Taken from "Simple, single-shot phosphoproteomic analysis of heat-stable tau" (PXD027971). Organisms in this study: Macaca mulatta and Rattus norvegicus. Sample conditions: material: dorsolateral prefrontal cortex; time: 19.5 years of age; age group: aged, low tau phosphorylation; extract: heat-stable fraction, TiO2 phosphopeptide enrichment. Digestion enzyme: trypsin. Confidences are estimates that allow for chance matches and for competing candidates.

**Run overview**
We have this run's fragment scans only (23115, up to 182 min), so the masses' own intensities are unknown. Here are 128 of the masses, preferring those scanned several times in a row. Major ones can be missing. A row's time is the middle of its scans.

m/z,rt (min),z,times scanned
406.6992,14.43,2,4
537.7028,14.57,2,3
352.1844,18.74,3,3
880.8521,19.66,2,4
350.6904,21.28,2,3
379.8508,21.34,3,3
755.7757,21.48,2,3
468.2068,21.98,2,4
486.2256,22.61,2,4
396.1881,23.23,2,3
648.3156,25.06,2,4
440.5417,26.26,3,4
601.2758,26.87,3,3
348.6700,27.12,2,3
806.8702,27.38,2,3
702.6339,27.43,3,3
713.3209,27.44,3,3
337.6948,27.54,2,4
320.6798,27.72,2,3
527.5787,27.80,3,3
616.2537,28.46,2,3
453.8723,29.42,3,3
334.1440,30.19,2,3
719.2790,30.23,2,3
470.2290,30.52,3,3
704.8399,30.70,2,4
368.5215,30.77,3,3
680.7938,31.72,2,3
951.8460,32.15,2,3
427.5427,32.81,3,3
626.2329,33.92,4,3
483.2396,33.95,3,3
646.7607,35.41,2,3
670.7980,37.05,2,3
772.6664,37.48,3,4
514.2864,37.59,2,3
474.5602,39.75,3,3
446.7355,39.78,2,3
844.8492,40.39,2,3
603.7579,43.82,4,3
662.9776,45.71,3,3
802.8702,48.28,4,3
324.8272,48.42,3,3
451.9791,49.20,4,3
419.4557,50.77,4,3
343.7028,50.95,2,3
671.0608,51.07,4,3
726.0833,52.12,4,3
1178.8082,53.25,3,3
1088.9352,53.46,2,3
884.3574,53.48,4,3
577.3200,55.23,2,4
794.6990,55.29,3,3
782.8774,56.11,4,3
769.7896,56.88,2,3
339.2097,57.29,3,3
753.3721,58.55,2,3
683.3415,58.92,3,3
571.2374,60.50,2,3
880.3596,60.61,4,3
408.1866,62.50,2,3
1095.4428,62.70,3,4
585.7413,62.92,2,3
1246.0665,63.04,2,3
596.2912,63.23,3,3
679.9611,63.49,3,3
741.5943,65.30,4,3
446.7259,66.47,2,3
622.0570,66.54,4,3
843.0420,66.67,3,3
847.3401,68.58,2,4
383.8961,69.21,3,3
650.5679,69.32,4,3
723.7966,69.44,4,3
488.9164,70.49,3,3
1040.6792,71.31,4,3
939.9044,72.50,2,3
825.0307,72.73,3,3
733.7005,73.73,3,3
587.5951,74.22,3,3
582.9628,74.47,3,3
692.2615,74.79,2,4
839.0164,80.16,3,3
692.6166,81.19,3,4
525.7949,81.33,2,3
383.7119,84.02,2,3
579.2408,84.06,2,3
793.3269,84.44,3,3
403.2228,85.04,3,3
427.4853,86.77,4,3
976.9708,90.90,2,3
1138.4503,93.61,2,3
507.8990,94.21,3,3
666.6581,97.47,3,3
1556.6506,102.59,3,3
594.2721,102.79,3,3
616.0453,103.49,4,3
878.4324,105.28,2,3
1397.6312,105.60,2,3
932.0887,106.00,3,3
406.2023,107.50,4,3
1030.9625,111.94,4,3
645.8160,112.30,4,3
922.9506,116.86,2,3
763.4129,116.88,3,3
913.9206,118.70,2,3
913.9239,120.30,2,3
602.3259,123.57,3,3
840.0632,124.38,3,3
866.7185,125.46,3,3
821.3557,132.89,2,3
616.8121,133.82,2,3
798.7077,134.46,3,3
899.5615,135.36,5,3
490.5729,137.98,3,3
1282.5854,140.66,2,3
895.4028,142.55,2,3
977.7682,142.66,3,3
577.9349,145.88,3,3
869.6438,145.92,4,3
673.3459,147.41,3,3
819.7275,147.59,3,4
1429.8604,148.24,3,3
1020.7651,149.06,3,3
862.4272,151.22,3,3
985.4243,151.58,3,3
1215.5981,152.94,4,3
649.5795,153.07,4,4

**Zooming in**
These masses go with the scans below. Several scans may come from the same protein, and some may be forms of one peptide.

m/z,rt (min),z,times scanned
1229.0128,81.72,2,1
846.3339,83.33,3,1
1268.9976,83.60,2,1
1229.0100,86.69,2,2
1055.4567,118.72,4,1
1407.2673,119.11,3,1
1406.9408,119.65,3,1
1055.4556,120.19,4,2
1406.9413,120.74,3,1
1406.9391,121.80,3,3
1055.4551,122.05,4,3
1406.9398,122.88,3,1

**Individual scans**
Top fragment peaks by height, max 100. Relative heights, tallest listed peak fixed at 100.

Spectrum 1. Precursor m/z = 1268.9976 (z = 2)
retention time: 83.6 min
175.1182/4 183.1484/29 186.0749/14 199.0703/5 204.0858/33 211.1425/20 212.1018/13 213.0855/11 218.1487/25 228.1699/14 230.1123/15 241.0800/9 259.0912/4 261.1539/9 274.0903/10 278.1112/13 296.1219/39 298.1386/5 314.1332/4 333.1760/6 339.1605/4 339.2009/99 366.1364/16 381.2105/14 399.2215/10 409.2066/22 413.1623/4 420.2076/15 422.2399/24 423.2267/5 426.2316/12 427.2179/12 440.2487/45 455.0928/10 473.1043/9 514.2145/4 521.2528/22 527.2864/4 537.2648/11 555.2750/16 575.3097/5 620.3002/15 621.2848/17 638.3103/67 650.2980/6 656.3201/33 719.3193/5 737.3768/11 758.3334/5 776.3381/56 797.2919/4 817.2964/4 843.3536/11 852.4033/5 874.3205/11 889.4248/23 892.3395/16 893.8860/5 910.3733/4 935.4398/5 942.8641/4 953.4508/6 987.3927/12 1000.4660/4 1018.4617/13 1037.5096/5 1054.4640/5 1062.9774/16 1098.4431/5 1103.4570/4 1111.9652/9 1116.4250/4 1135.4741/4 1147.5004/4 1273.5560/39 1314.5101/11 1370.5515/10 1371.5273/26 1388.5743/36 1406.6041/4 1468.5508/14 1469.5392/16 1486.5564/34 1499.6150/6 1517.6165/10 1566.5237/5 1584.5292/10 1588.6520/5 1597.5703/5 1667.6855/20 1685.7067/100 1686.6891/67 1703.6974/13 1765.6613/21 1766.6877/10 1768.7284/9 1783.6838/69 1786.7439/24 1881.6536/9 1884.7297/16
Interpretation: ESPLQTPAEDGS(ph)EELGS(ph)ETSDAK (high, 99%)
Source protein: Microtubule-associated protein tau (MAPT, P57786)
Peak assignments: {"218.1487": "y2", "333.1760": "y3", "420.2076": "y4", "521.2528": "y5", "650.2980": "y6", "817.2964": "y7", "874.3205": "y8", "987.3927": "y9", "1116.4250": "y10", "1584.5292": "y14", "1881.6536": "y17", "314.1332": "b3", "427.2179": "b4", "555.2750": "b5", "656.3201": "b6", "953.4508": "b9", "719.3193": "y7-H3PO4", "776.3381": "y8-H3PO4", "889.4248": "y9-H3PO4", "1018.4617": "y10-H3PO4", "1098.4431": "y10-H2O", "1147.5004": "y11-H3PO4", "1314.5101": "y12-H3PO4", "1371.5273": "y13-H3PO4", "1486.5564": "y14-H3PO4", "1566.5237": "y14-H2O", "1783.6838": "y17-H3PO4", "892.3395": "y17-H3PO4^2", "1884.7297": "y18-H3PO4", "942.8641": "y18-H3PO4^2", "1111.9652": "y21-H3PO4^2", "199.0703": "b2-H2O", "296.1219": "b3-H2O", "409.2066": "b4-H2O", "537.2648": "b5-H2O", "638.3103": "b6-H2O", "935.4398": "b9-H2O", "399.2215": "a4", "298.1386": "int(PAE)", "339.2009": "int(PLQ)", "413.1623": "int(PAED)", "426.2316": "int(SPLQ)", "440.2487": "int(PLQT)"}

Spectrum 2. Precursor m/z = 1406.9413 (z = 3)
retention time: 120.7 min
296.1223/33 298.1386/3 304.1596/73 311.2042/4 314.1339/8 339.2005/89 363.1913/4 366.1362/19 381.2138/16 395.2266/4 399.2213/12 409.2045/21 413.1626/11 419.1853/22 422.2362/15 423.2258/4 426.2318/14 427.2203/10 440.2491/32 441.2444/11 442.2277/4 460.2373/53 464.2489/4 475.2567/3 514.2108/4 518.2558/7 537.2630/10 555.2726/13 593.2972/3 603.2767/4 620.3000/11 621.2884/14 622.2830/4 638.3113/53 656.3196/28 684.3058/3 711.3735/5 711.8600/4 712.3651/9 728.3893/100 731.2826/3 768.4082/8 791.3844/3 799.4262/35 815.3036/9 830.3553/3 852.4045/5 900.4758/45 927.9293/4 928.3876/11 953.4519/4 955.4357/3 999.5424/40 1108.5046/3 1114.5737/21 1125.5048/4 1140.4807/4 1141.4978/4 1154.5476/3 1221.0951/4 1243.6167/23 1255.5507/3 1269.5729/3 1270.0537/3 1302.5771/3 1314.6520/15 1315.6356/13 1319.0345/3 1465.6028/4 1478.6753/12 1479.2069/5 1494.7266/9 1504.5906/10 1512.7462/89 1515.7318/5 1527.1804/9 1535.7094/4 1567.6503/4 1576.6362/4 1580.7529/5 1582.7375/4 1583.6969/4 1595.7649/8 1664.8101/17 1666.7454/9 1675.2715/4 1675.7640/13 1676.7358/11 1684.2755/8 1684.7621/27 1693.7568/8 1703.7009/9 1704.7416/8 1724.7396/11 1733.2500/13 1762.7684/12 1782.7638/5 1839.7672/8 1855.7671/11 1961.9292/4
Interpretation: ESPLQTPAEDGSEELGSETSDAKS(ph)T(ph)PTAEDVTAPLVDER (low, 45%); or ESPLQTPAEDGSEELGS(ph)ETSDAKST(ph)PTAEDVTAPLVDER (very low, 20%); or ESPLQTPAEDGSEELGSETS(ph)DAKST(ph)PTAEDVTAPLVDER (very low, 15%); or ESPLQTPAEDGSEELGSET(ph)SDAKST(ph)PTAEDVTAPLVDER (very low, 10%)
Source protein: Microtubule-associated protein tau (MAPT, P57786)
Peak assignments under the best match: {"304.1596": "y2", "419.1853": "y3", "518.2558": "y4", "728.3893": "y6", "799.4262": "y7", "900.4758": "y8", "999.5424": "y9", "1114.5737": "y10", "1243.6167": "y11", "1314.6520": "y12", "1512.7462": "y14", "1693.7568": "y15", "314.1339": "b3", "427.2203": "b4", "555.2726": "b5", "656.3196": "b6", "953.4519": "b9", "1125.5048": "b11", "1583.6969": "b15", "711.3735": "y6-NH3", "442.2277": "y8-NH3^2", "1494.7266": "y14-H2O", "1595.7649": "y15-H3PO4", "1675.7640": "y15-H2O", "1676.7358": "y15-NH3", "1762.7684": "y16-H3PO4", "1961.9292": "y18-H3PO4", "1269.5729": "y24-H3PO4^2", "1527.1804": "y29-H3PO4^2", "1567.6503": "y29-NH3^2", "1733.2500": "y33-H3PO4^2", "296.1223": "b3-H2O", "409.2045": "b4-H2O", "537.2630": "b5-H2O", "638.3113": "b6-H2O", "1839.7672": "b18-NH3", "399.2213": "a4", "298.1386": "int(PAE)", "339.2005": "int(PLQ)", "413.1626": "int(PAED)", "426.2318": "int(SPLQ)", "440.2491": "int(PLQT)", "514.2108": "int(PTAED)"}

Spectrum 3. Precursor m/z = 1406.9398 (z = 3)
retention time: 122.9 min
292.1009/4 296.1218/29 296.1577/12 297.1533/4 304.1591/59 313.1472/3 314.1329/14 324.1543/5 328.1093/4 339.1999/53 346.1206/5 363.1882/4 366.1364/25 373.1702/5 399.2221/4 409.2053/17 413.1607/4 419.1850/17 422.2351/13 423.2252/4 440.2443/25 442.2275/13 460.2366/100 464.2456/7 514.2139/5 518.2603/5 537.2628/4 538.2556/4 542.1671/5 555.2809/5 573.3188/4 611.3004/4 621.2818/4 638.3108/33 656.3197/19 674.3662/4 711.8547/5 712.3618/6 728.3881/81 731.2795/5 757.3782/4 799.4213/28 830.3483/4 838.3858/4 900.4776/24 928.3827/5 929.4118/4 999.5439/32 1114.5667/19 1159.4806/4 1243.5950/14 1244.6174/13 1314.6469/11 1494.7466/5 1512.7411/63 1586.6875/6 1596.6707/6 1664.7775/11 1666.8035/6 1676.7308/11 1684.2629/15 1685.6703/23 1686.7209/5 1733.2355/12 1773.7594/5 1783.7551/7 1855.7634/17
Interpretation: ESPLQTPAEDGS(ph)EELGSETSDAKST(ph)PTAEDVTAPLVDER (very low, 15%); or ESPLQTPAEDGSEELGS(ph)ETSDAKST(ph)PTAEDVTAPLVDER (very low, 10%); or ESPLQTPAEDGSEELGSETS(ph)DAKST(ph)PTAEDVTAPLVDER (very low, 10%); or ESPLQTPAEDGS(ph)EELGSETSDAKS(ph)TPTAEDVTAPLVDER (very low, 10%)
Source protein: Microtubule-associated protein tau (MAPT, P57786), if the peptide is right
Peak assignments under the best match: {"304.1591": "y2", "419.1850": "y3", "728.3881": "y6", "799.4213": "y7", "900.4776": "y8", "999.5439": "y9", "1114.5667": "y10", "1243.5950": "y11", "1314.6469": "y12", "1512.7411": "y14", "314.1329": "b3", "656.3197": "b6", "442.2275": "y8-NH3^2", "1494.7466": "y14-H2O", "1676.7308": "y15-NH3", "838.3858": "y15-H2O^2", "1733.2355": "y33-H3PO4^2", "1783.7551": "y34-H3PO4^2", "296.1218": "b3-H2O", "409.2053": "b4-H2O", "537.2628": "b5-H2O", "638.3108": "b6-H2O", "339.1999": "int(PLQ)", "413.1607": "int(PAED)", "440.2443": "int(PLQT)", "514.2139": "int(PTAED)"}

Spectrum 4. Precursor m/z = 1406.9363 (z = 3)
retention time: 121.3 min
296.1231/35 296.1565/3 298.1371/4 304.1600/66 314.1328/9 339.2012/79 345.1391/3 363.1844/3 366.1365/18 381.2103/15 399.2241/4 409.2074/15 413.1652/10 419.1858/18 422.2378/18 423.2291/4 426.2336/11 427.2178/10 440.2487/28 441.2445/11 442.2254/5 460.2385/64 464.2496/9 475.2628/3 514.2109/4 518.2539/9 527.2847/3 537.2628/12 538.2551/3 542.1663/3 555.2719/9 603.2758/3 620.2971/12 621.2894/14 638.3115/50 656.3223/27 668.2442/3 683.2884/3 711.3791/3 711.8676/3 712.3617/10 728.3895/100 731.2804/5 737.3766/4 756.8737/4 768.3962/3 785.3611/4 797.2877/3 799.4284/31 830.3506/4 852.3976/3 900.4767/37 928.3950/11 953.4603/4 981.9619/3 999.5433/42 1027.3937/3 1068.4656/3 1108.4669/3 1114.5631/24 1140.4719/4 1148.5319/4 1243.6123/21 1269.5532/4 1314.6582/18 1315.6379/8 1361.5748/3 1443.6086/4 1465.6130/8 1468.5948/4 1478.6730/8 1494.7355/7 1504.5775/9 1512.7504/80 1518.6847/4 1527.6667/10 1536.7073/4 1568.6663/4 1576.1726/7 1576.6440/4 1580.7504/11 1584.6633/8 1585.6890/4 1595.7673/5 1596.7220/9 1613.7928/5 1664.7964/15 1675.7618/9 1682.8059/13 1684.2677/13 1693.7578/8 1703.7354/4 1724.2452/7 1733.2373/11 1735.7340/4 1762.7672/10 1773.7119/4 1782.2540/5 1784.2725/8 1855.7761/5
Interpretation: ESPLQTPAEDGSEELGS(ph)ETSDAKST(ph)PTAEDVTAPLVDER (very low, 30%); or ESPLQTPAEDGSEELGSETS(ph)DAKST(ph)PTAEDVTAPLVDER (very low, 20%); or ESPLQTPAEDGSEELGSET(ph)SDAKST(ph)PTAEDVTAPLVDER (very low, 10%); or ESPLQTPAEDGSEELGS(ph)ETSDAKS(ph)TPTAEDVTAPLVDER (very low, 10%)
Source protein: Microtubule-associated protein tau (MAPT, P57786), if the peptide is right
Peak assignments under the best match: {"304.1600": "y2", "419.1858": "y3", "518.2539": "y4", "728.3895": "y6", "799.4284": "y7", "900.4767": "y8", "999.5433": "y9", "1114.5631": "y10", "1243.6123": "y11", "1314.6582": "y12", "1512.7504": "y14", "756.8737": "y14^2", "1693.7578": "y15", "1576.1726": "y29^2", "1782.2540": "y33^2", "314.1328": "b3", "427.2178": "b4", "555.2719": "b5", "656.3223": "b6", "953.4603": "b9", "442.2254": "y8-NH3^2", "1494.7355": "y14-H2O", "1595.7673": "y15-H3PO4", "1675.7618": "y15-H2O", "1682.8059": "y16-H3PO4", "1762.7672": "y16-H2O", "981.9619": "y18-NH3^2", "1269.5532": "y24-H3PO4^2", "1733.2373": "y33-H3PO4^2", "1773.7119": "y33-NH3^2", "296.1231": "b3-H2O", "409.2074": "b4-H2O", "537.2628": "b5-H2O", "538.2551": "b5-NH3", "638.3115": "b6-H2O", "1108.4669": "b11-NH3", "399.2241": "a4", "298.1371": "int(PAE)", "339.2012": "int(PLQ)", "413.1652": "int(PAED)", "426.2336": "int(SPLQ)", "440.2487": "int(PLQT)", "514.2109": "int(PTAED)"}

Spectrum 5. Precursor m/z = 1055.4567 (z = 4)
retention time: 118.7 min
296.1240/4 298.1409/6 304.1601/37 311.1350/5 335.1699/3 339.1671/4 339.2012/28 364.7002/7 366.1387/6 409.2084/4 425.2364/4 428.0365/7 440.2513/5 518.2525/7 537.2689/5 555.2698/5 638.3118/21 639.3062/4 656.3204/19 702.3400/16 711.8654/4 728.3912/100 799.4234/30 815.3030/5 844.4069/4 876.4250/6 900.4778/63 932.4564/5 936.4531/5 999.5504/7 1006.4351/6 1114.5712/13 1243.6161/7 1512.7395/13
Interpretation: ESPLQTPAEDGS(ph)EELGSETSDAKST(ph)PTAEDVTAPLVDER (very low, 10%); or ESPLQTPAEDGSEELGS(ph)ETSDAKST(ph)PTAEDVTAPLVDER (very low, 10%); or ESPLQTPAEDGSEELGSETS(ph)DAKST(ph)PTAEDVTAPLVDER (very low, 10%); or ESPLQTPAEDGSEELGSETSDAKS(ph)T(ph)PTAEDVTAPLVDER (very low, 5%)
Source protein: Microtubule-associated protein tau (MAPT, P57786), if the peptide is right
Peak assignments under the best match: {"304.1601": "y2", "518.2525": "y4", "728.3912": "y6", "364.7002": "y6^2", "799.4234": "y7", "900.4778": "y8", "999.5504": "y9", "1114.5712": "y10", "1243.6161": "y11", "1512.7395": "y14", "555.2698": "b5", "656.3204": "b6", "296.1240": "b3-H2O", "409.2084": "b4-H2O", "537.2689": "b5-H2O", "638.3118": "b6-H2O", "639.3062": "b6-NH3", "298.1409": "int(PAE)", "339.2012": "int(PLQ)", "425.2364": "int(PLVD)", "440.2513": "int(PLQT)"}

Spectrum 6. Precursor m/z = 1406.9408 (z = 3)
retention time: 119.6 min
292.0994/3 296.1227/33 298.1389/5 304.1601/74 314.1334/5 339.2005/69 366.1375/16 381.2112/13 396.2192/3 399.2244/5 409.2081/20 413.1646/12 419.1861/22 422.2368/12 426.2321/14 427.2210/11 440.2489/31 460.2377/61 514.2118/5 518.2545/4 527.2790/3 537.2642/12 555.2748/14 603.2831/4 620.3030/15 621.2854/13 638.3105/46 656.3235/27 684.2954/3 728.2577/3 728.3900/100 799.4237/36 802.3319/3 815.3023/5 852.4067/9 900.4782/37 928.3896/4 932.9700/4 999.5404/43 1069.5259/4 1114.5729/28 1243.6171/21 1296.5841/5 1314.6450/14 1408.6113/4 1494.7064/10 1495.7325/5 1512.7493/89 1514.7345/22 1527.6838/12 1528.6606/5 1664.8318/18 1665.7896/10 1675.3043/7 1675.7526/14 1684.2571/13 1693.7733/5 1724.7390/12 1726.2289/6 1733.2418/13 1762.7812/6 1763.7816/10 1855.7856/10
Interpretation: ESPLQTPAEDGSEELGSETSDAKS(ph)T(ph)PTAEDVTAPLVDER (very low, 20%); or ESPLQTPAEDGS(ph)EELGSETSDAKST(ph)PTAEDVTAPLVDER (very low, 20%); or ESPLQTPAEDGSEELGS(ph)ETSDAKST(ph)PTAEDVTAPLVDER (very low, 10%); or ESPLQTPAEDGSEELGSETS(ph)DAKST(ph)PTAEDVTAPLVDER (very low, 10%)
Source protein: Microtubule-associated protein tau (MAPT, P57786), if the peptide is right
Peak assignments under the best match: {"304.1601": "y2", "419.1861": "y3", "518.2545": "y4", "728.3900": "y6", "799.4237": "y7", "900.4782": "y8", "999.5404": "y9", "1114.5729": "y10", "1243.6171": "y11", "1314.6450": "y12", "1512.7493": "y14", "1693.7733": "y15", "314.1334": "b3", "427.2210": "b4", "555.2748": "b5", "656.3235": "b6", "1495.7325": "y14-NH3", "1675.7526": "y15-H2O", "1762.7812": "y16-H3PO4", "1733.2418": "y33-H3PO4^2", "296.1227": "b3-H2O", "409.2081": "b4-H2O", "537.2642": "b5-H2O", "638.3105": "b6-H2O", "399.2244": "a4", "527.2790": "a5", "298.1389": "int(PAE)", "339.2005": "int(PLQ)", "413.1646": "int(PAED)", "426.2321": "int(SPLQ)", "440.2489": "int(PLQT)", "514.2118": "int(PTAED)", "1763.7816": "y16-H3PO4 isotope"}

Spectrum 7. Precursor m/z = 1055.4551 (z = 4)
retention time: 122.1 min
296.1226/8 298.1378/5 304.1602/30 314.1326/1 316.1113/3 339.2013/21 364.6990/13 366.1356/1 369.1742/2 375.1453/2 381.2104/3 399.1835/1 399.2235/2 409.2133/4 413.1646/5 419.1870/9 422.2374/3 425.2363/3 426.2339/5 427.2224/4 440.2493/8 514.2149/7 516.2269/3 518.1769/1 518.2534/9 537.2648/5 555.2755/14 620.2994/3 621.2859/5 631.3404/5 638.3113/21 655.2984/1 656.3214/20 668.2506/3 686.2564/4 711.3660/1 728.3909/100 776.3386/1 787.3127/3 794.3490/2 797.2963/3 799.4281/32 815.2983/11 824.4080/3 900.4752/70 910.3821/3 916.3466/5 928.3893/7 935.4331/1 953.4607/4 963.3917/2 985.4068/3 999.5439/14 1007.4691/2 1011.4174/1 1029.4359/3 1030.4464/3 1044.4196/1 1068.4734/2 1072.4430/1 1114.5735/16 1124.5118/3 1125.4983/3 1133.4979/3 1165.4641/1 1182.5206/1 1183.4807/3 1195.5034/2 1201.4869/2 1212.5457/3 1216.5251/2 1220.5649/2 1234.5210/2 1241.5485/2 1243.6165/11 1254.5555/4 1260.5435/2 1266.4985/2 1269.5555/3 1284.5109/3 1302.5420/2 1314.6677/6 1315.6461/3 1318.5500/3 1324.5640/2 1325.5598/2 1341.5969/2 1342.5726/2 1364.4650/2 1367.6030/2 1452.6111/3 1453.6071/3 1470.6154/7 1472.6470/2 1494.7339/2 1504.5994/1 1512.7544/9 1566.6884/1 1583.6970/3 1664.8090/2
Interpretation: ESPLQTPAEDGSEELGSETSDAKS(ph)T(ph)PTAEDVTAPLVDER (very low, 25%); or ESPLQTPAEDGSEELGS(ph)ETSDAKST(ph)PTAEDVTAPLVDER (very low, 15%); or ESPLQTPAEDGSEELGSETS(ph)DAKST(ph)PTAEDVTAPLVDER (very low, 10%); or ESPLQTPAEDGSEELGS(ph)ETSDAKS(ph)TPTAEDVTAPLVDER (very low, 10%)
Source protein: Microtubule-associated protein tau (MAPT, P57786), if the peptide is right
Peak assignments under the best match: {"304.1602": "y2", "419.1870": "y3", "518.2534": "y4", "631.3404": "y5", "728.3909": "y6", "364.6990": "y6^2", "799.4281": "y7", "900.4752": "y8", "999.5439": "y9", "1114.5735": "y10", "1243.6165": "y11", "1314.6677": "y12", "1512.7544": "y14", "1030.4464": "y18^2", "1318.5500": "y24^2", "1302.5420": "y36^3", "314.1326": "b3", "427.2224": "b4", "555.2755": "b5", "656.3214": "b6", "824.4080": "b8", "953.4607": "b9", "1068.4734": "b10", "1125.4983": "b11", "1212.5457": "b12", "1341.5969": "b13", "1470.6154": "b14", "1583.6970": "b15", "711.3660": "y6-NH3", "1494.7339": "y14-H2O", "1269.5555": "y24-H3PO4^2", "296.1226": "b3-H2O", "409.2133": "b4-H2O", "537.2648": "b5-H2O", "638.3113": "b6-H2O", "935.4331": "b9-H2O", "1195.5034": "b12-NH3", "1324.5640": "b13-NH3", "1452.6111": "b14-H2O", "1453.6071": "b14-NH3", "1566.6884": "b15-NH3", "399.2235": "a4", "298.1378": "int(PAE)", "316.1113": "int(AED)", "339.2013": "int(PLQ)", "399.1835": "int(TPAE)", "413.1646": "int(PAED)", "425.2363": "int(PLVD)", "426.2339": "int(SPLQ)", "440.2493": "int(PLQT)", "514.2149": "int(PTAED)", "1325.5598": "b13-NH3 isotope"}

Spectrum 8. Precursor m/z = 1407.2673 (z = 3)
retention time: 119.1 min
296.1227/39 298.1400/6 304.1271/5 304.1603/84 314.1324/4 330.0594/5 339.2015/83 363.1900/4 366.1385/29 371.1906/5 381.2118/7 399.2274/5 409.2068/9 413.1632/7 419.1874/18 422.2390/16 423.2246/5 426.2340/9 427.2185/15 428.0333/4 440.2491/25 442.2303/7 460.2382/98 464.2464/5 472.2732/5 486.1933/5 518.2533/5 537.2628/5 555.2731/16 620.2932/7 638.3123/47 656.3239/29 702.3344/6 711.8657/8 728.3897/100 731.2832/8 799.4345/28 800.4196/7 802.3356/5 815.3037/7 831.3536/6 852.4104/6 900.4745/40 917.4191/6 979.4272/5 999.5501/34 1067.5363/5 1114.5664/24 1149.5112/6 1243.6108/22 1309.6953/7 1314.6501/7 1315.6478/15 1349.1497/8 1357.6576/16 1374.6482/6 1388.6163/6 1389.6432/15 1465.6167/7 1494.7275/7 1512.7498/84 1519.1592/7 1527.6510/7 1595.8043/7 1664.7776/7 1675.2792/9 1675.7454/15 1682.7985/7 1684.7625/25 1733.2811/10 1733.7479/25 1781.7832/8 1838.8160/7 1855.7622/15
Interpretation: ESPLQTPAEDGS(ph)EELGSETSDAKST(ph)PTAEDVTAPLVDER picked at isotope +1 (very low, 25%); or ESPLQTPAEDGSEELGSETS(ph)DAKST(ph)PTAEDVTAPLVDER picked at isotope +1 (very low, 15%); or ESPLQTPAEDGSEELGS(ph)ETSDAKST(ph)PTAEDVTAPLVDER picked at isotope +1 (very low, 15%); or ESPLQTPAEDGS(ph)EELGSETSDAKS(ph)TPTAEDVTAPLVDER picked at isotope +1 (very low, 10%)
Source protein: Microtubule-associated protein tau (MAPT, P57786), if the peptide is right
Peak assignments under the best match: {"304.1603": "y2", "419.1874": "y3", "518.2533": "y4", "728.3897": "y6", "799.4345": "y7", "900.4745": "y8", "999.5501": "y9", "1114.5664": "y10", "1243.6108": "y11", "1314.6501": "y12", "1512.7498": "y14", "314.1324": "b3", "427.2185": "b4", "555.2731": "b5", "656.3239": "b6", "442.2303": "y8-NH3^2", "1494.7275": "y14-H2O", "1595.8043": "y15-H3PO4", "1675.7454": "y15-H2O", "1682.7985": "y16-H3PO4", "296.1227": "b3-H2O", "409.2068": "b4-H2O", "537.2628": "b5-H2O", "638.3123": "b6-H2O", "298.1400": "int(PAE)", "339.2015": "int(PLQ)", "413.1632": "int(PAED)", "426.2340": "int(SPLQ)", "440.2491": "int(PLQT)", "1315.6478": "y12 isotope"}

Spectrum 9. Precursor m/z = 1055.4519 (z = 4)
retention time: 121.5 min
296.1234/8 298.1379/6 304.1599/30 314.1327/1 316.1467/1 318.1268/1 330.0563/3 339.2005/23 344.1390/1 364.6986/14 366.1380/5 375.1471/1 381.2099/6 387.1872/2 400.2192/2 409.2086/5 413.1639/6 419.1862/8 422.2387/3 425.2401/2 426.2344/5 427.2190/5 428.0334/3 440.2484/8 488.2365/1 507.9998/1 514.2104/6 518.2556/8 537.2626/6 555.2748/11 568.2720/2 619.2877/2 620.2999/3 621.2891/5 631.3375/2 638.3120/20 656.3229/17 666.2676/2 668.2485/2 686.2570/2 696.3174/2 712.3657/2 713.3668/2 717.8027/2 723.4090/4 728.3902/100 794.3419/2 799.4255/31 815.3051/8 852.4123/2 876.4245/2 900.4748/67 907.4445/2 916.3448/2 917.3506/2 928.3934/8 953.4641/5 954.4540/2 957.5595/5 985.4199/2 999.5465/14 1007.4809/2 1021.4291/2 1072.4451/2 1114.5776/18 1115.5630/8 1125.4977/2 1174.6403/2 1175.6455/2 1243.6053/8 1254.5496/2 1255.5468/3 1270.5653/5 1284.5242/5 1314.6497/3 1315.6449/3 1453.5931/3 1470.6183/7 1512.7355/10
Interpretation: ESPLQTPAEDGSEELGS(ph)ETSDAKST(ph)PTAEDVTAPLVDER (very low, 15%); or ESPLQTPAEDGSEELGSETS(ph)DAKST(ph)PTAEDVTAPLVDER (very low, 15%); or ESPLQTPAEDGSEELGSETSDAKS(ph)T(ph)PTAEDVTAPLVDER (very low, 15%); or ESPLQTPAEDGSEELGS(ph)ETSDAKS(ph)TPTAEDVTAPLVDER (very low, 10%)
Source protein: Microtubule-associated protein tau (MAPT, P57786), if the peptide is right
Peak assignments under the best match: {"304.1599": "y2", "419.1862": "y3", "518.2556": "y4", "631.3375": "y5", "728.3902": "y6", "364.6986": "y6^2", "799.4255": "y7", "400.2192": "y7^2", "900.4748": "y8", "999.5465": "y9", "1114.5776": "y10", "1243.6053": "y11", "1314.6497": "y12", "1512.7355": "y14", "314.1327": "b3", "427.2190": "b4", "555.2748": "b5", "656.3229": "b6", "1125.4977": "b11", "1470.6183": "b14", "296.1234": "b3-H2O", "409.2086": "b4-H2O", "537.2626": "b5-H2O", "638.3120": "b6-H2O", "1453.5931": "b14-NH3", "298.1379": "int(PAE)", "316.1467": "int(DVT)", "318.1268": "int(ETS)", "339.2005": "int(PLQ)", "375.1471": "int(TSDA)", "387.1872": "int(DVTA)", "413.1639": "int(PAED)", "425.2401": "int(PLVD)", "426.2344": "int(SPLQ)", "440.2484": "int(PLQT)", "514.2104": "int(PTAED)", "1315.6449": "y12 isotope"}

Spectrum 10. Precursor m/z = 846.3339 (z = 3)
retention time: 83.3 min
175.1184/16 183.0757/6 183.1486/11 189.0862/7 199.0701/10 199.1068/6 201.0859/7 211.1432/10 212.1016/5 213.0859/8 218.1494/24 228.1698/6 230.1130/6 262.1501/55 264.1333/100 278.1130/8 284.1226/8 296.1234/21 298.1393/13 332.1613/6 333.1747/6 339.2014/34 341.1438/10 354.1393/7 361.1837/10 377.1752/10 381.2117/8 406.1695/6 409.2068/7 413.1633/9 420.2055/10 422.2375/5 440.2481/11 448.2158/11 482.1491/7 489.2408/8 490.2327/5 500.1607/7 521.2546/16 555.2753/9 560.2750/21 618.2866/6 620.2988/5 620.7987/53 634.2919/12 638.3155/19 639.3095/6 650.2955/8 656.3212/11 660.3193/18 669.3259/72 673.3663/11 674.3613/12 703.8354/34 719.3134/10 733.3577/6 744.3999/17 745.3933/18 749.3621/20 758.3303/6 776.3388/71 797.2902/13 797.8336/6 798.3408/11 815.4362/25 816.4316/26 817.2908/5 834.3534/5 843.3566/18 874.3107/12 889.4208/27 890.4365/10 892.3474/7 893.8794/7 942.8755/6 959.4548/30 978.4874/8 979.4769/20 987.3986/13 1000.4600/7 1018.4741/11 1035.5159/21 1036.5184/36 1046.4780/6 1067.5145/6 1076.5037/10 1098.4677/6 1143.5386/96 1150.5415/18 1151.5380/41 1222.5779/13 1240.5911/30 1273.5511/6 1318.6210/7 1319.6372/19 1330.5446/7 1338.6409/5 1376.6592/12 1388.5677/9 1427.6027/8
The same neutral mass as scan 1, in a different charge state and at about the same time. Shared peaks include that scan's y2, y3, y4, y5, y6, y7, y8 and y9.
Interpretation: ESPLQTPAEDGS(ph)EELGS(ph)ETSDAK (fairly high, 95%); or ESPLQT(ph)PAEDGSEELGS(ph)ETSDAK (very low, 5%)
Source protein: Microtubule-associated protein tau (MAPT, P57786)
Peak assignments under the best match: {"218.1494": "y2", "333.1747": "y3", "420.2055": "y4", "521.2546": "y5", "650.2955": "y6", "817.2908": "y7", "874.3107": "y8", "987.3986": "y9", "555.2753": "b5", "656.3212": "b6", "719.3134": "y7-H3PO4", "776.3388": "y8-H3PO4", "889.4208": "y9-H3PO4", "1018.4741": "y10-H3PO4", "892.3474": "y17-H3PO4^2", "942.8755": "y18-H3PO4^2", "199.0701": "b2-H2O", "296.1234": "b3-H2O", "409.2068": "b4-H2O", "638.3155": "b6-H2O", "189.0862": "a2"}

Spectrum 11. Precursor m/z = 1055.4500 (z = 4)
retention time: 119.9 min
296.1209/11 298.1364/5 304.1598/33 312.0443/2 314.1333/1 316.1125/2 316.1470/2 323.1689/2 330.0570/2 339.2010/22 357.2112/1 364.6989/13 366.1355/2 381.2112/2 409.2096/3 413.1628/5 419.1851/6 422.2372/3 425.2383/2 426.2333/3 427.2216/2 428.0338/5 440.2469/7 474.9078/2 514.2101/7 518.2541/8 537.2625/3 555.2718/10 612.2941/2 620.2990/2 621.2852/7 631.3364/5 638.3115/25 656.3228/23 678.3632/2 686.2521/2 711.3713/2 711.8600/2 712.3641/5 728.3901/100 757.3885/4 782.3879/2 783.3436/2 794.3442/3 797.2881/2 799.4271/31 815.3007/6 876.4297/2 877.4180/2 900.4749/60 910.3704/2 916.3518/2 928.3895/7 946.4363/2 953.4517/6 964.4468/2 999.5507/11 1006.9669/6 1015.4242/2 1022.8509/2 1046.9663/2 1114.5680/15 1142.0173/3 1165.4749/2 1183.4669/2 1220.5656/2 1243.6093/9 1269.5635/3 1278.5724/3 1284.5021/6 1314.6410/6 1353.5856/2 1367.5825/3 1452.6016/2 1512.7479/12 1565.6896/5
Interpretation: ESPLQTPAEDGS(ph)EELGSETSDAKST(ph)PTAEDVTAPLVDER (very low, 20%); or ESPLQTPAEDGSEELGS(ph)ETSDAKST(ph)PTAEDVTAPLVDER (very low, 15%); or ESPLQTPAEDGS(ph)EELGSETSDAKS(ph)TPTAEDVTAPLVDER (very low, 10%); or ESPLQTPAEDGS(ph)EELGSETS(ph)DAKSTPTAEDVTAPLVDER (very low, 10%)
Source protein: Microtubule-associated protein tau (MAPT, P57786), if the peptide is right
Peak assignments under the best match: {"304.1598": "y2", "419.1851": "y3", "518.2541": "y4", "631.3364": "y5", "728.3901": "y6", "364.6989": "y6^2", "799.4271": "y7", "900.4749": "y8", "999.5507": "y9", "1114.5680": "y10", "1243.6093": "y11", "1314.6410": "y12", "1512.7479": "y14", "1142.0173": "y21^2", "1278.5724": "y24^2", "314.1333": "b3", "555.2718": "b5", "656.3228": "b6", "953.4517": "b9", "946.4363": "y17-NH3^2", "1269.5635": "y24-H2O^2", "296.1209": "b3-H2O", "409.2096": "b4-H2O", "537.2625": "b5-H2O", "638.3115": "b6-H2O", "1452.6016": "b14-H3PO4", "1565.6896": "b15-H3PO4", "298.1364": "int(PAE)", "316.1125": "int(AED)", "316.1470": "int(DVT)", "339.2010": "int(PLQ)", "413.1628": "int(PAED)", "425.2383": "int(PLVD)", "426.2333": "int(SPLQ)", "440.2469": "int(PLQT)", "514.2101": "int(PTAED)"}

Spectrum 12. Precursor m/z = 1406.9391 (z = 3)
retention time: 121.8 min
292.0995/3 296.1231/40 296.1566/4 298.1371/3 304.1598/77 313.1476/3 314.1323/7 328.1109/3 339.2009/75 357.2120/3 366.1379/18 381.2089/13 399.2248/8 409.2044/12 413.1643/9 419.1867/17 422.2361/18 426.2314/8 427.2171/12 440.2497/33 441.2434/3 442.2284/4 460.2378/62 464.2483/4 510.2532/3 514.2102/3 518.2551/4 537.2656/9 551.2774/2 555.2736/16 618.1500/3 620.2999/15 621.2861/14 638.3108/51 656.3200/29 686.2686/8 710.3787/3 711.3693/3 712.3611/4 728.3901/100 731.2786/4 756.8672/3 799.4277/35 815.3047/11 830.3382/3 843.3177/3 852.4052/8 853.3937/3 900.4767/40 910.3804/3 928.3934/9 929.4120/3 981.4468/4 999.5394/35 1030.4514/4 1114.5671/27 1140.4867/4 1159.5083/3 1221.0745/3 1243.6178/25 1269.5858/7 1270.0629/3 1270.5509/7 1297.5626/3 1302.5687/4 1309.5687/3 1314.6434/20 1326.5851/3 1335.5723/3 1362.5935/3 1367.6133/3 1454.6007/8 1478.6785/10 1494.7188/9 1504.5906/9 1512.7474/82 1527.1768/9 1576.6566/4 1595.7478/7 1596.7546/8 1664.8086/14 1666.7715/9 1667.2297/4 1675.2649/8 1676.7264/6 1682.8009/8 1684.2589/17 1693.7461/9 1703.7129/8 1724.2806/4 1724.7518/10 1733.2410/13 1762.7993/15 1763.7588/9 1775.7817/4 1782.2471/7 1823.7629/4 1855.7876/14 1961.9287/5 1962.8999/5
Interpretation: ESPLQTPAEDGS(ph)EELGSETSDAKST(ph)PTAEDVTAPLVDER (very low, 30%); or ESPLQTPAEDGSEELGSETSDAKS(ph)T(ph)PTAEDVTAPLVDER (very low, 25%); or ESPLQTPAEDGSEELGS(ph)ETSDAKST(ph)PTAEDVTAPLVDER (very low, 10%); or ESPLQTPAEDGSEELGSETS(ph)DAKST(ph)PTAEDVTAPLVDER (very low, 5%)
Source protein: Microtubule-associated protein tau (MAPT, P57786), if the peptide is right
Peak assignments under the best match: {"304.1598": "y2", "419.1867": "y3", "518.2551": "y4", "728.3901": "y6", "799.4277": "y7", "900.4767": "y8", "999.5394": "y9", "1114.5671": "y10", "1243.6178": "y11", "1314.6434": "y12", "1512.7474": "y14", "756.8672": "y14^2", "1693.7461": "y15", "1782.2471": "y33^2", "314.1323": "b3", "427.2171": "b4", "555.2736": "b5", "656.3200": "b6", "710.3787": "y6-H2O", "711.3693": "y6-NH3", "442.2284": "y8-NH3^2", "1494.7188": "y14-H2O", "1676.7264": "y15-NH3", "1682.8009": "y16-H3PO4", "1762.7993": "y16-H2O", "1763.7588": "y16-NH3", "1961.9287": "y18-H2O", "1962.8999": "y18-NH3", "981.4468": "y18-H2O^2", "1270.0629": "y24-NH3^2", "1326.5851": "y25-NH3^2", "1527.1768": "y29-H3PO4^2", "1733.2410": "y33-H3PO4^2", "1823.7629": "y34-H2O^2", "296.1231": "b3-H2O", "409.2044": "b4-H2O", "537.2656": "b5-H2O", "638.3108": "b6-H2O", "399.2248": "a4", "298.1371": "int(PAE)", "339.2009": "int(PLQ)", "413.1643": "int(PAED)", "426.2314": "int(SPLQ)", "440.2497": "int(PLQT)", "514.2102": "int(PTAED)"}

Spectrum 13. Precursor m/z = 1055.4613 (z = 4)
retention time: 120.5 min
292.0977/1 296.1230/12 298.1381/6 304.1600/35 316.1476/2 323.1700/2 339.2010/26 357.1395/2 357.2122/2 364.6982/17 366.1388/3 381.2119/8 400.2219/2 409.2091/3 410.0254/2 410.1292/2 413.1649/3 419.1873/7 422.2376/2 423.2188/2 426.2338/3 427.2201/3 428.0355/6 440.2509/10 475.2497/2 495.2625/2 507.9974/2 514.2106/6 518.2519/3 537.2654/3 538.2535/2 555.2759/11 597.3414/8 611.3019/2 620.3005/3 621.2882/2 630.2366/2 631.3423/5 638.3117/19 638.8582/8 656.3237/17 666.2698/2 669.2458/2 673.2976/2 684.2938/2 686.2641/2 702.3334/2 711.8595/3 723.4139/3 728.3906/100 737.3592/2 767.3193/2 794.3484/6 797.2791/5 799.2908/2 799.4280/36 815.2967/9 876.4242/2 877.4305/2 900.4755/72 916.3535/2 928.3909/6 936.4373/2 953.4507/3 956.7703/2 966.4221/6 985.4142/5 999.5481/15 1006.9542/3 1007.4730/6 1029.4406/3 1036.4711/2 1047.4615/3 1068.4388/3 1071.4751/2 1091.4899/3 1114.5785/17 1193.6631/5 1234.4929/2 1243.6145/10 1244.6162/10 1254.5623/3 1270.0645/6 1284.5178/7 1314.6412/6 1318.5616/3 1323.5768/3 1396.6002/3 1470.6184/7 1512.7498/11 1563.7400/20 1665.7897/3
Interpretation: ESPLQTPAEDGSEELGS(ph)ETSDAKST(ph)PTAEDVTAPLVDER (very low, 25%); or ESPLQTPAEDGSEELGS(ph)ETSDAKS(ph)TPTAEDVTAPLVDER (very low, 15%); or ESPLQTPAEDGSEELGSET(ph)SDAKST(ph)PTAEDVTAPLVDER (very low, 10%); or ESPLQTPAEDGSEELGS(ph)ETS(ph)DAKSTPTAEDVTAPLVDER (very low, 10%)
Source protein: Microtubule-associated protein tau (MAPT, P57786), if the peptide is right
Peak assignments under the best match: {"304.1600": "y2", "419.1873": "y3", "518.2519": "y4", "631.3423": "y5", "728.3906": "y6", "364.6982": "y6^2", "799.4280": "y7", "400.2219": "y7^2", "900.4755": "y8", "999.5481": "y9", "1114.5785": "y10", "1243.6145": "y11", "1314.6412": "y12", "1512.7498": "y14", "1091.4899": "y20^2", "1318.5616": "y24^2", "427.2201": "b4", "555.2759": "b5", "656.3237": "b6", "953.4507": "b9", "1470.6184": "b14", "296.1230": "b3-H2O", "409.2091": "b4-H2O", "537.2654": "b5-H2O", "538.2535": "b5-NH3", "638.3117": "b6-H2O", "936.4373": "b9-NH3", "1323.5768": "b13-H2O", "298.1381": "int(PAE)", "316.1476": "int(DVT)", "339.2010": "int(PLQ)", "413.1649": "int(PAED)", "426.2338": "int(SPLQ)", "440.2509": "int(PLQT)", "514.2106": "int(PTAED)", "1244.6162": "y11 isotope"}

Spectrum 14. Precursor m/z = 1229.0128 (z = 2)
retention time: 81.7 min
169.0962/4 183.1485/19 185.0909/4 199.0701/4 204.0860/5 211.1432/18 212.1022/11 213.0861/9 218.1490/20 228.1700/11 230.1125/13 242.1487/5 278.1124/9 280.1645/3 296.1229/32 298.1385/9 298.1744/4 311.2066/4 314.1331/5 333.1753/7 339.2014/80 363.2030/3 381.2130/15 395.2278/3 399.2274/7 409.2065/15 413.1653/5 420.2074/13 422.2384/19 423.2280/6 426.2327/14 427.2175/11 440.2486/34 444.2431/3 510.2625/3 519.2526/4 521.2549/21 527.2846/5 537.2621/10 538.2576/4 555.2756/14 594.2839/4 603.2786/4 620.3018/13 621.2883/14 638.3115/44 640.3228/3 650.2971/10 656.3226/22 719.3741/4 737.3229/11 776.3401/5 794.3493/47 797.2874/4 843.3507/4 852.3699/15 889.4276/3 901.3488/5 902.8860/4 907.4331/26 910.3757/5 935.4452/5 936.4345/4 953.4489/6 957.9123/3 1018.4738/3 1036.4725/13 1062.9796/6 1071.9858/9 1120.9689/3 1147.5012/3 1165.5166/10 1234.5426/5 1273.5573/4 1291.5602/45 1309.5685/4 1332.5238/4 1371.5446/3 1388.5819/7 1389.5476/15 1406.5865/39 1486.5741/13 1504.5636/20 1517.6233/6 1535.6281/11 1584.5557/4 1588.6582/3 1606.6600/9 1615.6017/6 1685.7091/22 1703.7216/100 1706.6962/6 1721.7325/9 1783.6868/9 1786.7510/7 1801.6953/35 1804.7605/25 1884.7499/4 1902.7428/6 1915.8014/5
Compared with scan 10, this peptide measures about 79.97 Da lighter. Shared peaks include scan 10's b5, b6, y2, y3, y4, y5 and y6. Moved by the same mass: scan 10's y7 to 737.3229, y8 to 794.3493, y9 to 907.4331.
Interpretation: ESPLQTPAEDGS(ph)EELGSETSDAK (high, 99%)
Source protein: Microtubule-associated protein tau (MAPT, P57786)
Peak assignments: {"218.1490": "y2", "333.1753": "y3", "420.2074": "y4", "521.2549": "y5", "650.2971": "y6", "737.3229": "y7", "794.3493": "y8", "907.4331": "y9", "1036.4725": "y10", "1165.5166": "y11", "1332.5238": "y12", "1389.5476": "y13", "1504.5636": "y14", "1801.6953": "y17", "901.3488": "y17^2", "1902.7428": "y18", "1120.9689": "y21^2", "314.1331": "b3", "427.2175": "b4", "555.2756": "b5", "656.3226": "b6", "953.4489": "b9", "776.3401": "y8-H2O", "889.4276": "y9-H2O", "1018.4738": "y10-H2O", "1147.5012": "y11-H2O", "1234.5426": "y12-H3PO4", "1291.5602": "y13-H3PO4", "1406.5865": "y14-H3PO4", "1535.6281": "y15-H3PO4", "1615.6017": "y15-H2O", "1606.6600": "y16-H3PO4", "1703.7216": "y17-H3PO4", "1783.6868": "y17-H2O", "852.3699": "y17-H3PO4^2", "1804.7605": "y18-H3PO4", "902.8860": "y18-H3PO4^2", "1071.9858": "y21-H3PO4^2", "199.0701": "b2-H2O", "296.1229": "b3-H2O", "409.2065": "b4-H2O", "537.2621": "b5-H2O", "638.3115": "b6-H2O", "935.4452": "b9-H2O", "936.4345": "b9-NH3", "169.0962": "int(PA)", "183.1485": "int(PL-CO)", "185.0909": "int(SP)", "211.1432": "int(PL)", "212.1022": "int(QT-H2O)", "230.1125": "int(QT)", "242.1487": "int(LQ)", "280.1645": "int(SPL-H2O)", "298.1385": "int(PAE)", "298.1744": "int(SPL)", "339.2014": "int(PLQ)", "413.1653": "int(PAED)", "426.2327": "int(SPLQ)", "440.2486": "int(PLQT)"}

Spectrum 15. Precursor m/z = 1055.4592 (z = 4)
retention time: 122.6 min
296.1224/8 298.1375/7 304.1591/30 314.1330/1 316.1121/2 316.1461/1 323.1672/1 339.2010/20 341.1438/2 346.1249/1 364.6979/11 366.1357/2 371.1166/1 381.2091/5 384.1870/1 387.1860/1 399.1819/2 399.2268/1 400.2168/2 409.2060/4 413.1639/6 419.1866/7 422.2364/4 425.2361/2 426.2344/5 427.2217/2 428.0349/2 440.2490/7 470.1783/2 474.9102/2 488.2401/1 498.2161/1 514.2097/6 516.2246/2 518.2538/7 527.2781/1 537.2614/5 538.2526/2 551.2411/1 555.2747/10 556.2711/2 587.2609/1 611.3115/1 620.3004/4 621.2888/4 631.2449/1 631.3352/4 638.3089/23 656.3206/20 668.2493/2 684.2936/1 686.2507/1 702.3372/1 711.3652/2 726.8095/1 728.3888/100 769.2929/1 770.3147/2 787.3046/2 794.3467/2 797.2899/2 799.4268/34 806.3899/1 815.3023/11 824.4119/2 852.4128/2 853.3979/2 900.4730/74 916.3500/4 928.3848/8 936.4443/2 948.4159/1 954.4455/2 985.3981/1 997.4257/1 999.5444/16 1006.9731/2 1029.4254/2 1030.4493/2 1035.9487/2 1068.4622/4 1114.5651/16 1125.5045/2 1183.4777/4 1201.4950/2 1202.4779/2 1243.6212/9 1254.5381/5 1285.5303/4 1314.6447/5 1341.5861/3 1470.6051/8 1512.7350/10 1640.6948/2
Interpretation: ESPLQTPAEDGSEELGSETSDAKS(ph)T(ph)PTAEDVTAPLVDER (very low, 35%); or ESPLQTPAEDGSEELGS(ph)ETSDAKST(ph)PTAEDVTAPLVDER (very low, 10%); or ESPLQTPAEDGSEELGSETS(ph)DAKST(ph)PTAEDVTAPLVDER (very low, 10%); or ESPLQTPAEDGSEELGS(ph)ETSDAKS(ph)TPTAEDVTAPLVDER (very low, 5%)
Source protein: Microtubule-associated protein tau (MAPT, P57786), if the peptide is right
Peak assignments under the best match: {"304.1591": "y2", "419.1866": "y3", "518.2538": "y4", "631.3352": "y5", "728.3888": "y6", "364.6979": "y6^2", "799.4268": "y7", "400.2168": "y7^2", "900.4730": "y8", "999.5444": "y9", "1114.5651": "y10", "1243.6212": "y11", "1314.6447": "y12", "1512.7350": "y14", "1030.4493": "y18^2", "314.1330": "b3", "427.2217": "b4", "555.2747": "b5", "656.3206": "b6", "824.4119": "b8", "1125.5045": "b11", "1341.5861": "b13", "1470.6051": "b14", "711.3652": "y6-NH3", "296.1224": "b3-H2O", "409.2060": "b4-H2O", "537.2614": "b5-H2O", "538.2526": "b5-NH3", "638.3089": "b6-H2O", "806.3899": "b8-H2O", "527.2781": "a5", "298.1375": "int(PAE)", "316.1121": "int(AED)", "316.1461": "int(DVT)", "339.2010": "int(PLQ)", "346.1249": "int(SEE)", "387.1860": "int(ELGS)", "399.1819": "int(TPAE)", "413.1639": "int(PAED)", "425.2361": "int(PLVD)", "426.2344": "int(SPLQ)", "440.2490": "int(PLQT)", "514.2097": "int(PTAED)"}

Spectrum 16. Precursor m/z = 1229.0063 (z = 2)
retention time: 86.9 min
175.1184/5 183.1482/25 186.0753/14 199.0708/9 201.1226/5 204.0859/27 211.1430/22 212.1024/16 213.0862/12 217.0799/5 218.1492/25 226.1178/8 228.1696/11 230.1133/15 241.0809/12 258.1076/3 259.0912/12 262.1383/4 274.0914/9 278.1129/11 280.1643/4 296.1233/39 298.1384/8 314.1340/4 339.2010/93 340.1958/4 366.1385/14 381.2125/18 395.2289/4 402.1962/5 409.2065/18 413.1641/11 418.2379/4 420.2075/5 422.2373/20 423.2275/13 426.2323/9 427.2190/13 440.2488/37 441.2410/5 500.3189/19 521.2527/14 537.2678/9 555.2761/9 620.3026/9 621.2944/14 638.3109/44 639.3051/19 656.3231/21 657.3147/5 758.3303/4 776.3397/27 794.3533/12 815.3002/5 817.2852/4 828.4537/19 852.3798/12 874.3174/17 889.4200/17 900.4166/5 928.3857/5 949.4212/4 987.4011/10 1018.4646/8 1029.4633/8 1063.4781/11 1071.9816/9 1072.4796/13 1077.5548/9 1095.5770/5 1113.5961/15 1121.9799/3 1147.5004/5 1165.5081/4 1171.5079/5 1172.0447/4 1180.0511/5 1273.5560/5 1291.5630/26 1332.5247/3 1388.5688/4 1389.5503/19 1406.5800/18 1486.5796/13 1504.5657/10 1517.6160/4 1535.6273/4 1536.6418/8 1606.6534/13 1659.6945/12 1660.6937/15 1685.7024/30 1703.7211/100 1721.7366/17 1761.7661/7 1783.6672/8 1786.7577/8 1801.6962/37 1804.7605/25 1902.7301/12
The same precursor as scan 14, but 5 min later. A modification may sit on another residue here, which would move the fragments between the two sites. The peaks in common include scan 14's y2, y4, y5, y12, y13, y14, y17 and y18.
Interpretation: ESPLQTPAEDGSEELGS(ph)ETSDAK (fairly high, 90%)
Source protein: Microtubule-associated protein tau (MAPT, P57786)
Peak assignments: {"218.1492": "y2", "420.2075": "y4", "521.2527": "y5", "874.3174": "y8", "987.4011": "y9", "1332.5247": "y12", "1389.5503": "y13", "1504.5657": "y14", "1801.6962": "y17", "1902.7301": "y18", "217.0799": "b2", "314.1340": "b3", "427.2190": "b4", "555.2761": "b5", "656.3231": "b6", "201.1226": "y2-NH3", "402.1962": "y4-H2O", "776.3397": "y8-H3PO4", "889.4200": "y9-H3PO4", "1018.4646": "y10-H3PO4", "1147.5004": "y11-H3PO4", "1291.5630": "y13-H3PO4", "1406.5800": "y14-H3PO4", "1535.6273": "y15-H3PO4", "1606.6534": "y16-H3PO4", "1703.7211": "y17-H3PO4", "1804.7605": "y18-H3PO4", "1071.9816": "y21-H3PO4^2", "199.0708": "b2-H2O", "296.1233": "b3-H2O", "409.2065": "b4-H2O", "537.2678": "b5-H2O", "638.3109": "b6-H2O", "183.1482": "int(PL-CO)", "211.1430": "int(PL)", "212.1024": "int(QT-H2O)", "230.1133": "int(QT)", "241.0809": "int(EE-H2O)", "259.0912": "int(EE)", "298.1384": "int(PAE)", "339.2010": "int(PLQ)", "413.1641": "int(PAED)", "426.2323": "int(SPLQ)", "440.2488": "int(PLQT)", "1072.4796": "y21-H3PO4^2 isotope"}

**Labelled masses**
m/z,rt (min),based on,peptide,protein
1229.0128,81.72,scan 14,ESPLQTPAEDGS(ph)EELGSETSDAK,MAPT
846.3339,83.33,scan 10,ESPLQTPAEDGS(ph)EELGS(ph)ETSDAK (site uncertain),MAPT
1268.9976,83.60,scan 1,ESPLQTPAEDGS(ph)EELGS(ph)ETSDAK,MAPT
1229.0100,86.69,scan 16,ESPLQTPAEDGSEELGS(ph)ETSDAK,MAPT
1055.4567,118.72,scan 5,ESPLQTPAEDGS(ph)EELGSETSDAKST(ph)PTAEDVTAPLVDER (only a guess),"MAPT, if the peptide is right"
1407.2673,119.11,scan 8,ESPLQTPAEDGS(ph)EELGSETSDAKST(ph)PTAEDVTAPLVDER picked at isotope +1 (only a guess),"MAPT, if the peptide is right"
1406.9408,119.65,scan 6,ESPLQTPAEDGSEELGSETSDAKS(ph)T(ph)PTAEDVTAPLVDER (only a guess),"MAPT, if the peptide is right"
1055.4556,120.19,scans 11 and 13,ESPLQTPAEDGSEELGS(ph)ETSDAKST(ph)PTAEDVTAPLVDER (only a guess),"MAPT, if the peptide is right"
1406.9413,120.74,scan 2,ESPLQTPAEDGSEELGSETSDAKS(ph)T(ph)PTAEDVTAPLVDER (site uncertain),MAPT
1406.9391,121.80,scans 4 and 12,ESPLQTPAEDGSEELGS(ph)ETSDAKST(ph)PTAEDVTAPLVDER (only a guess),"MAPT, if the peptide is right"
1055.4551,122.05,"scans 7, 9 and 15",ESPLQTPAEDGSEELGSETSDAKS(ph)T(ph)PTAEDVTAPLVDER (only a guess),"MAPT, if the peptide is right"
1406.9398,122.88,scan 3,ESPLQTPAEDGS(ph)EELGSETSDAKST(ph)PTAEDVTAPLVDER (only a guess),"MAPT, if the peptide is right"

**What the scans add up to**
- Scans 1, 2, 10, 14 and 16: 2 peptides of Microtubule-associated protein tau (MAPT, P57786). These scans cover residues 45-83 of its 459 residues. Scans 3, 4, 5, 6, 7, 8, 9, 11, 12, 13 and 15 may belong here too.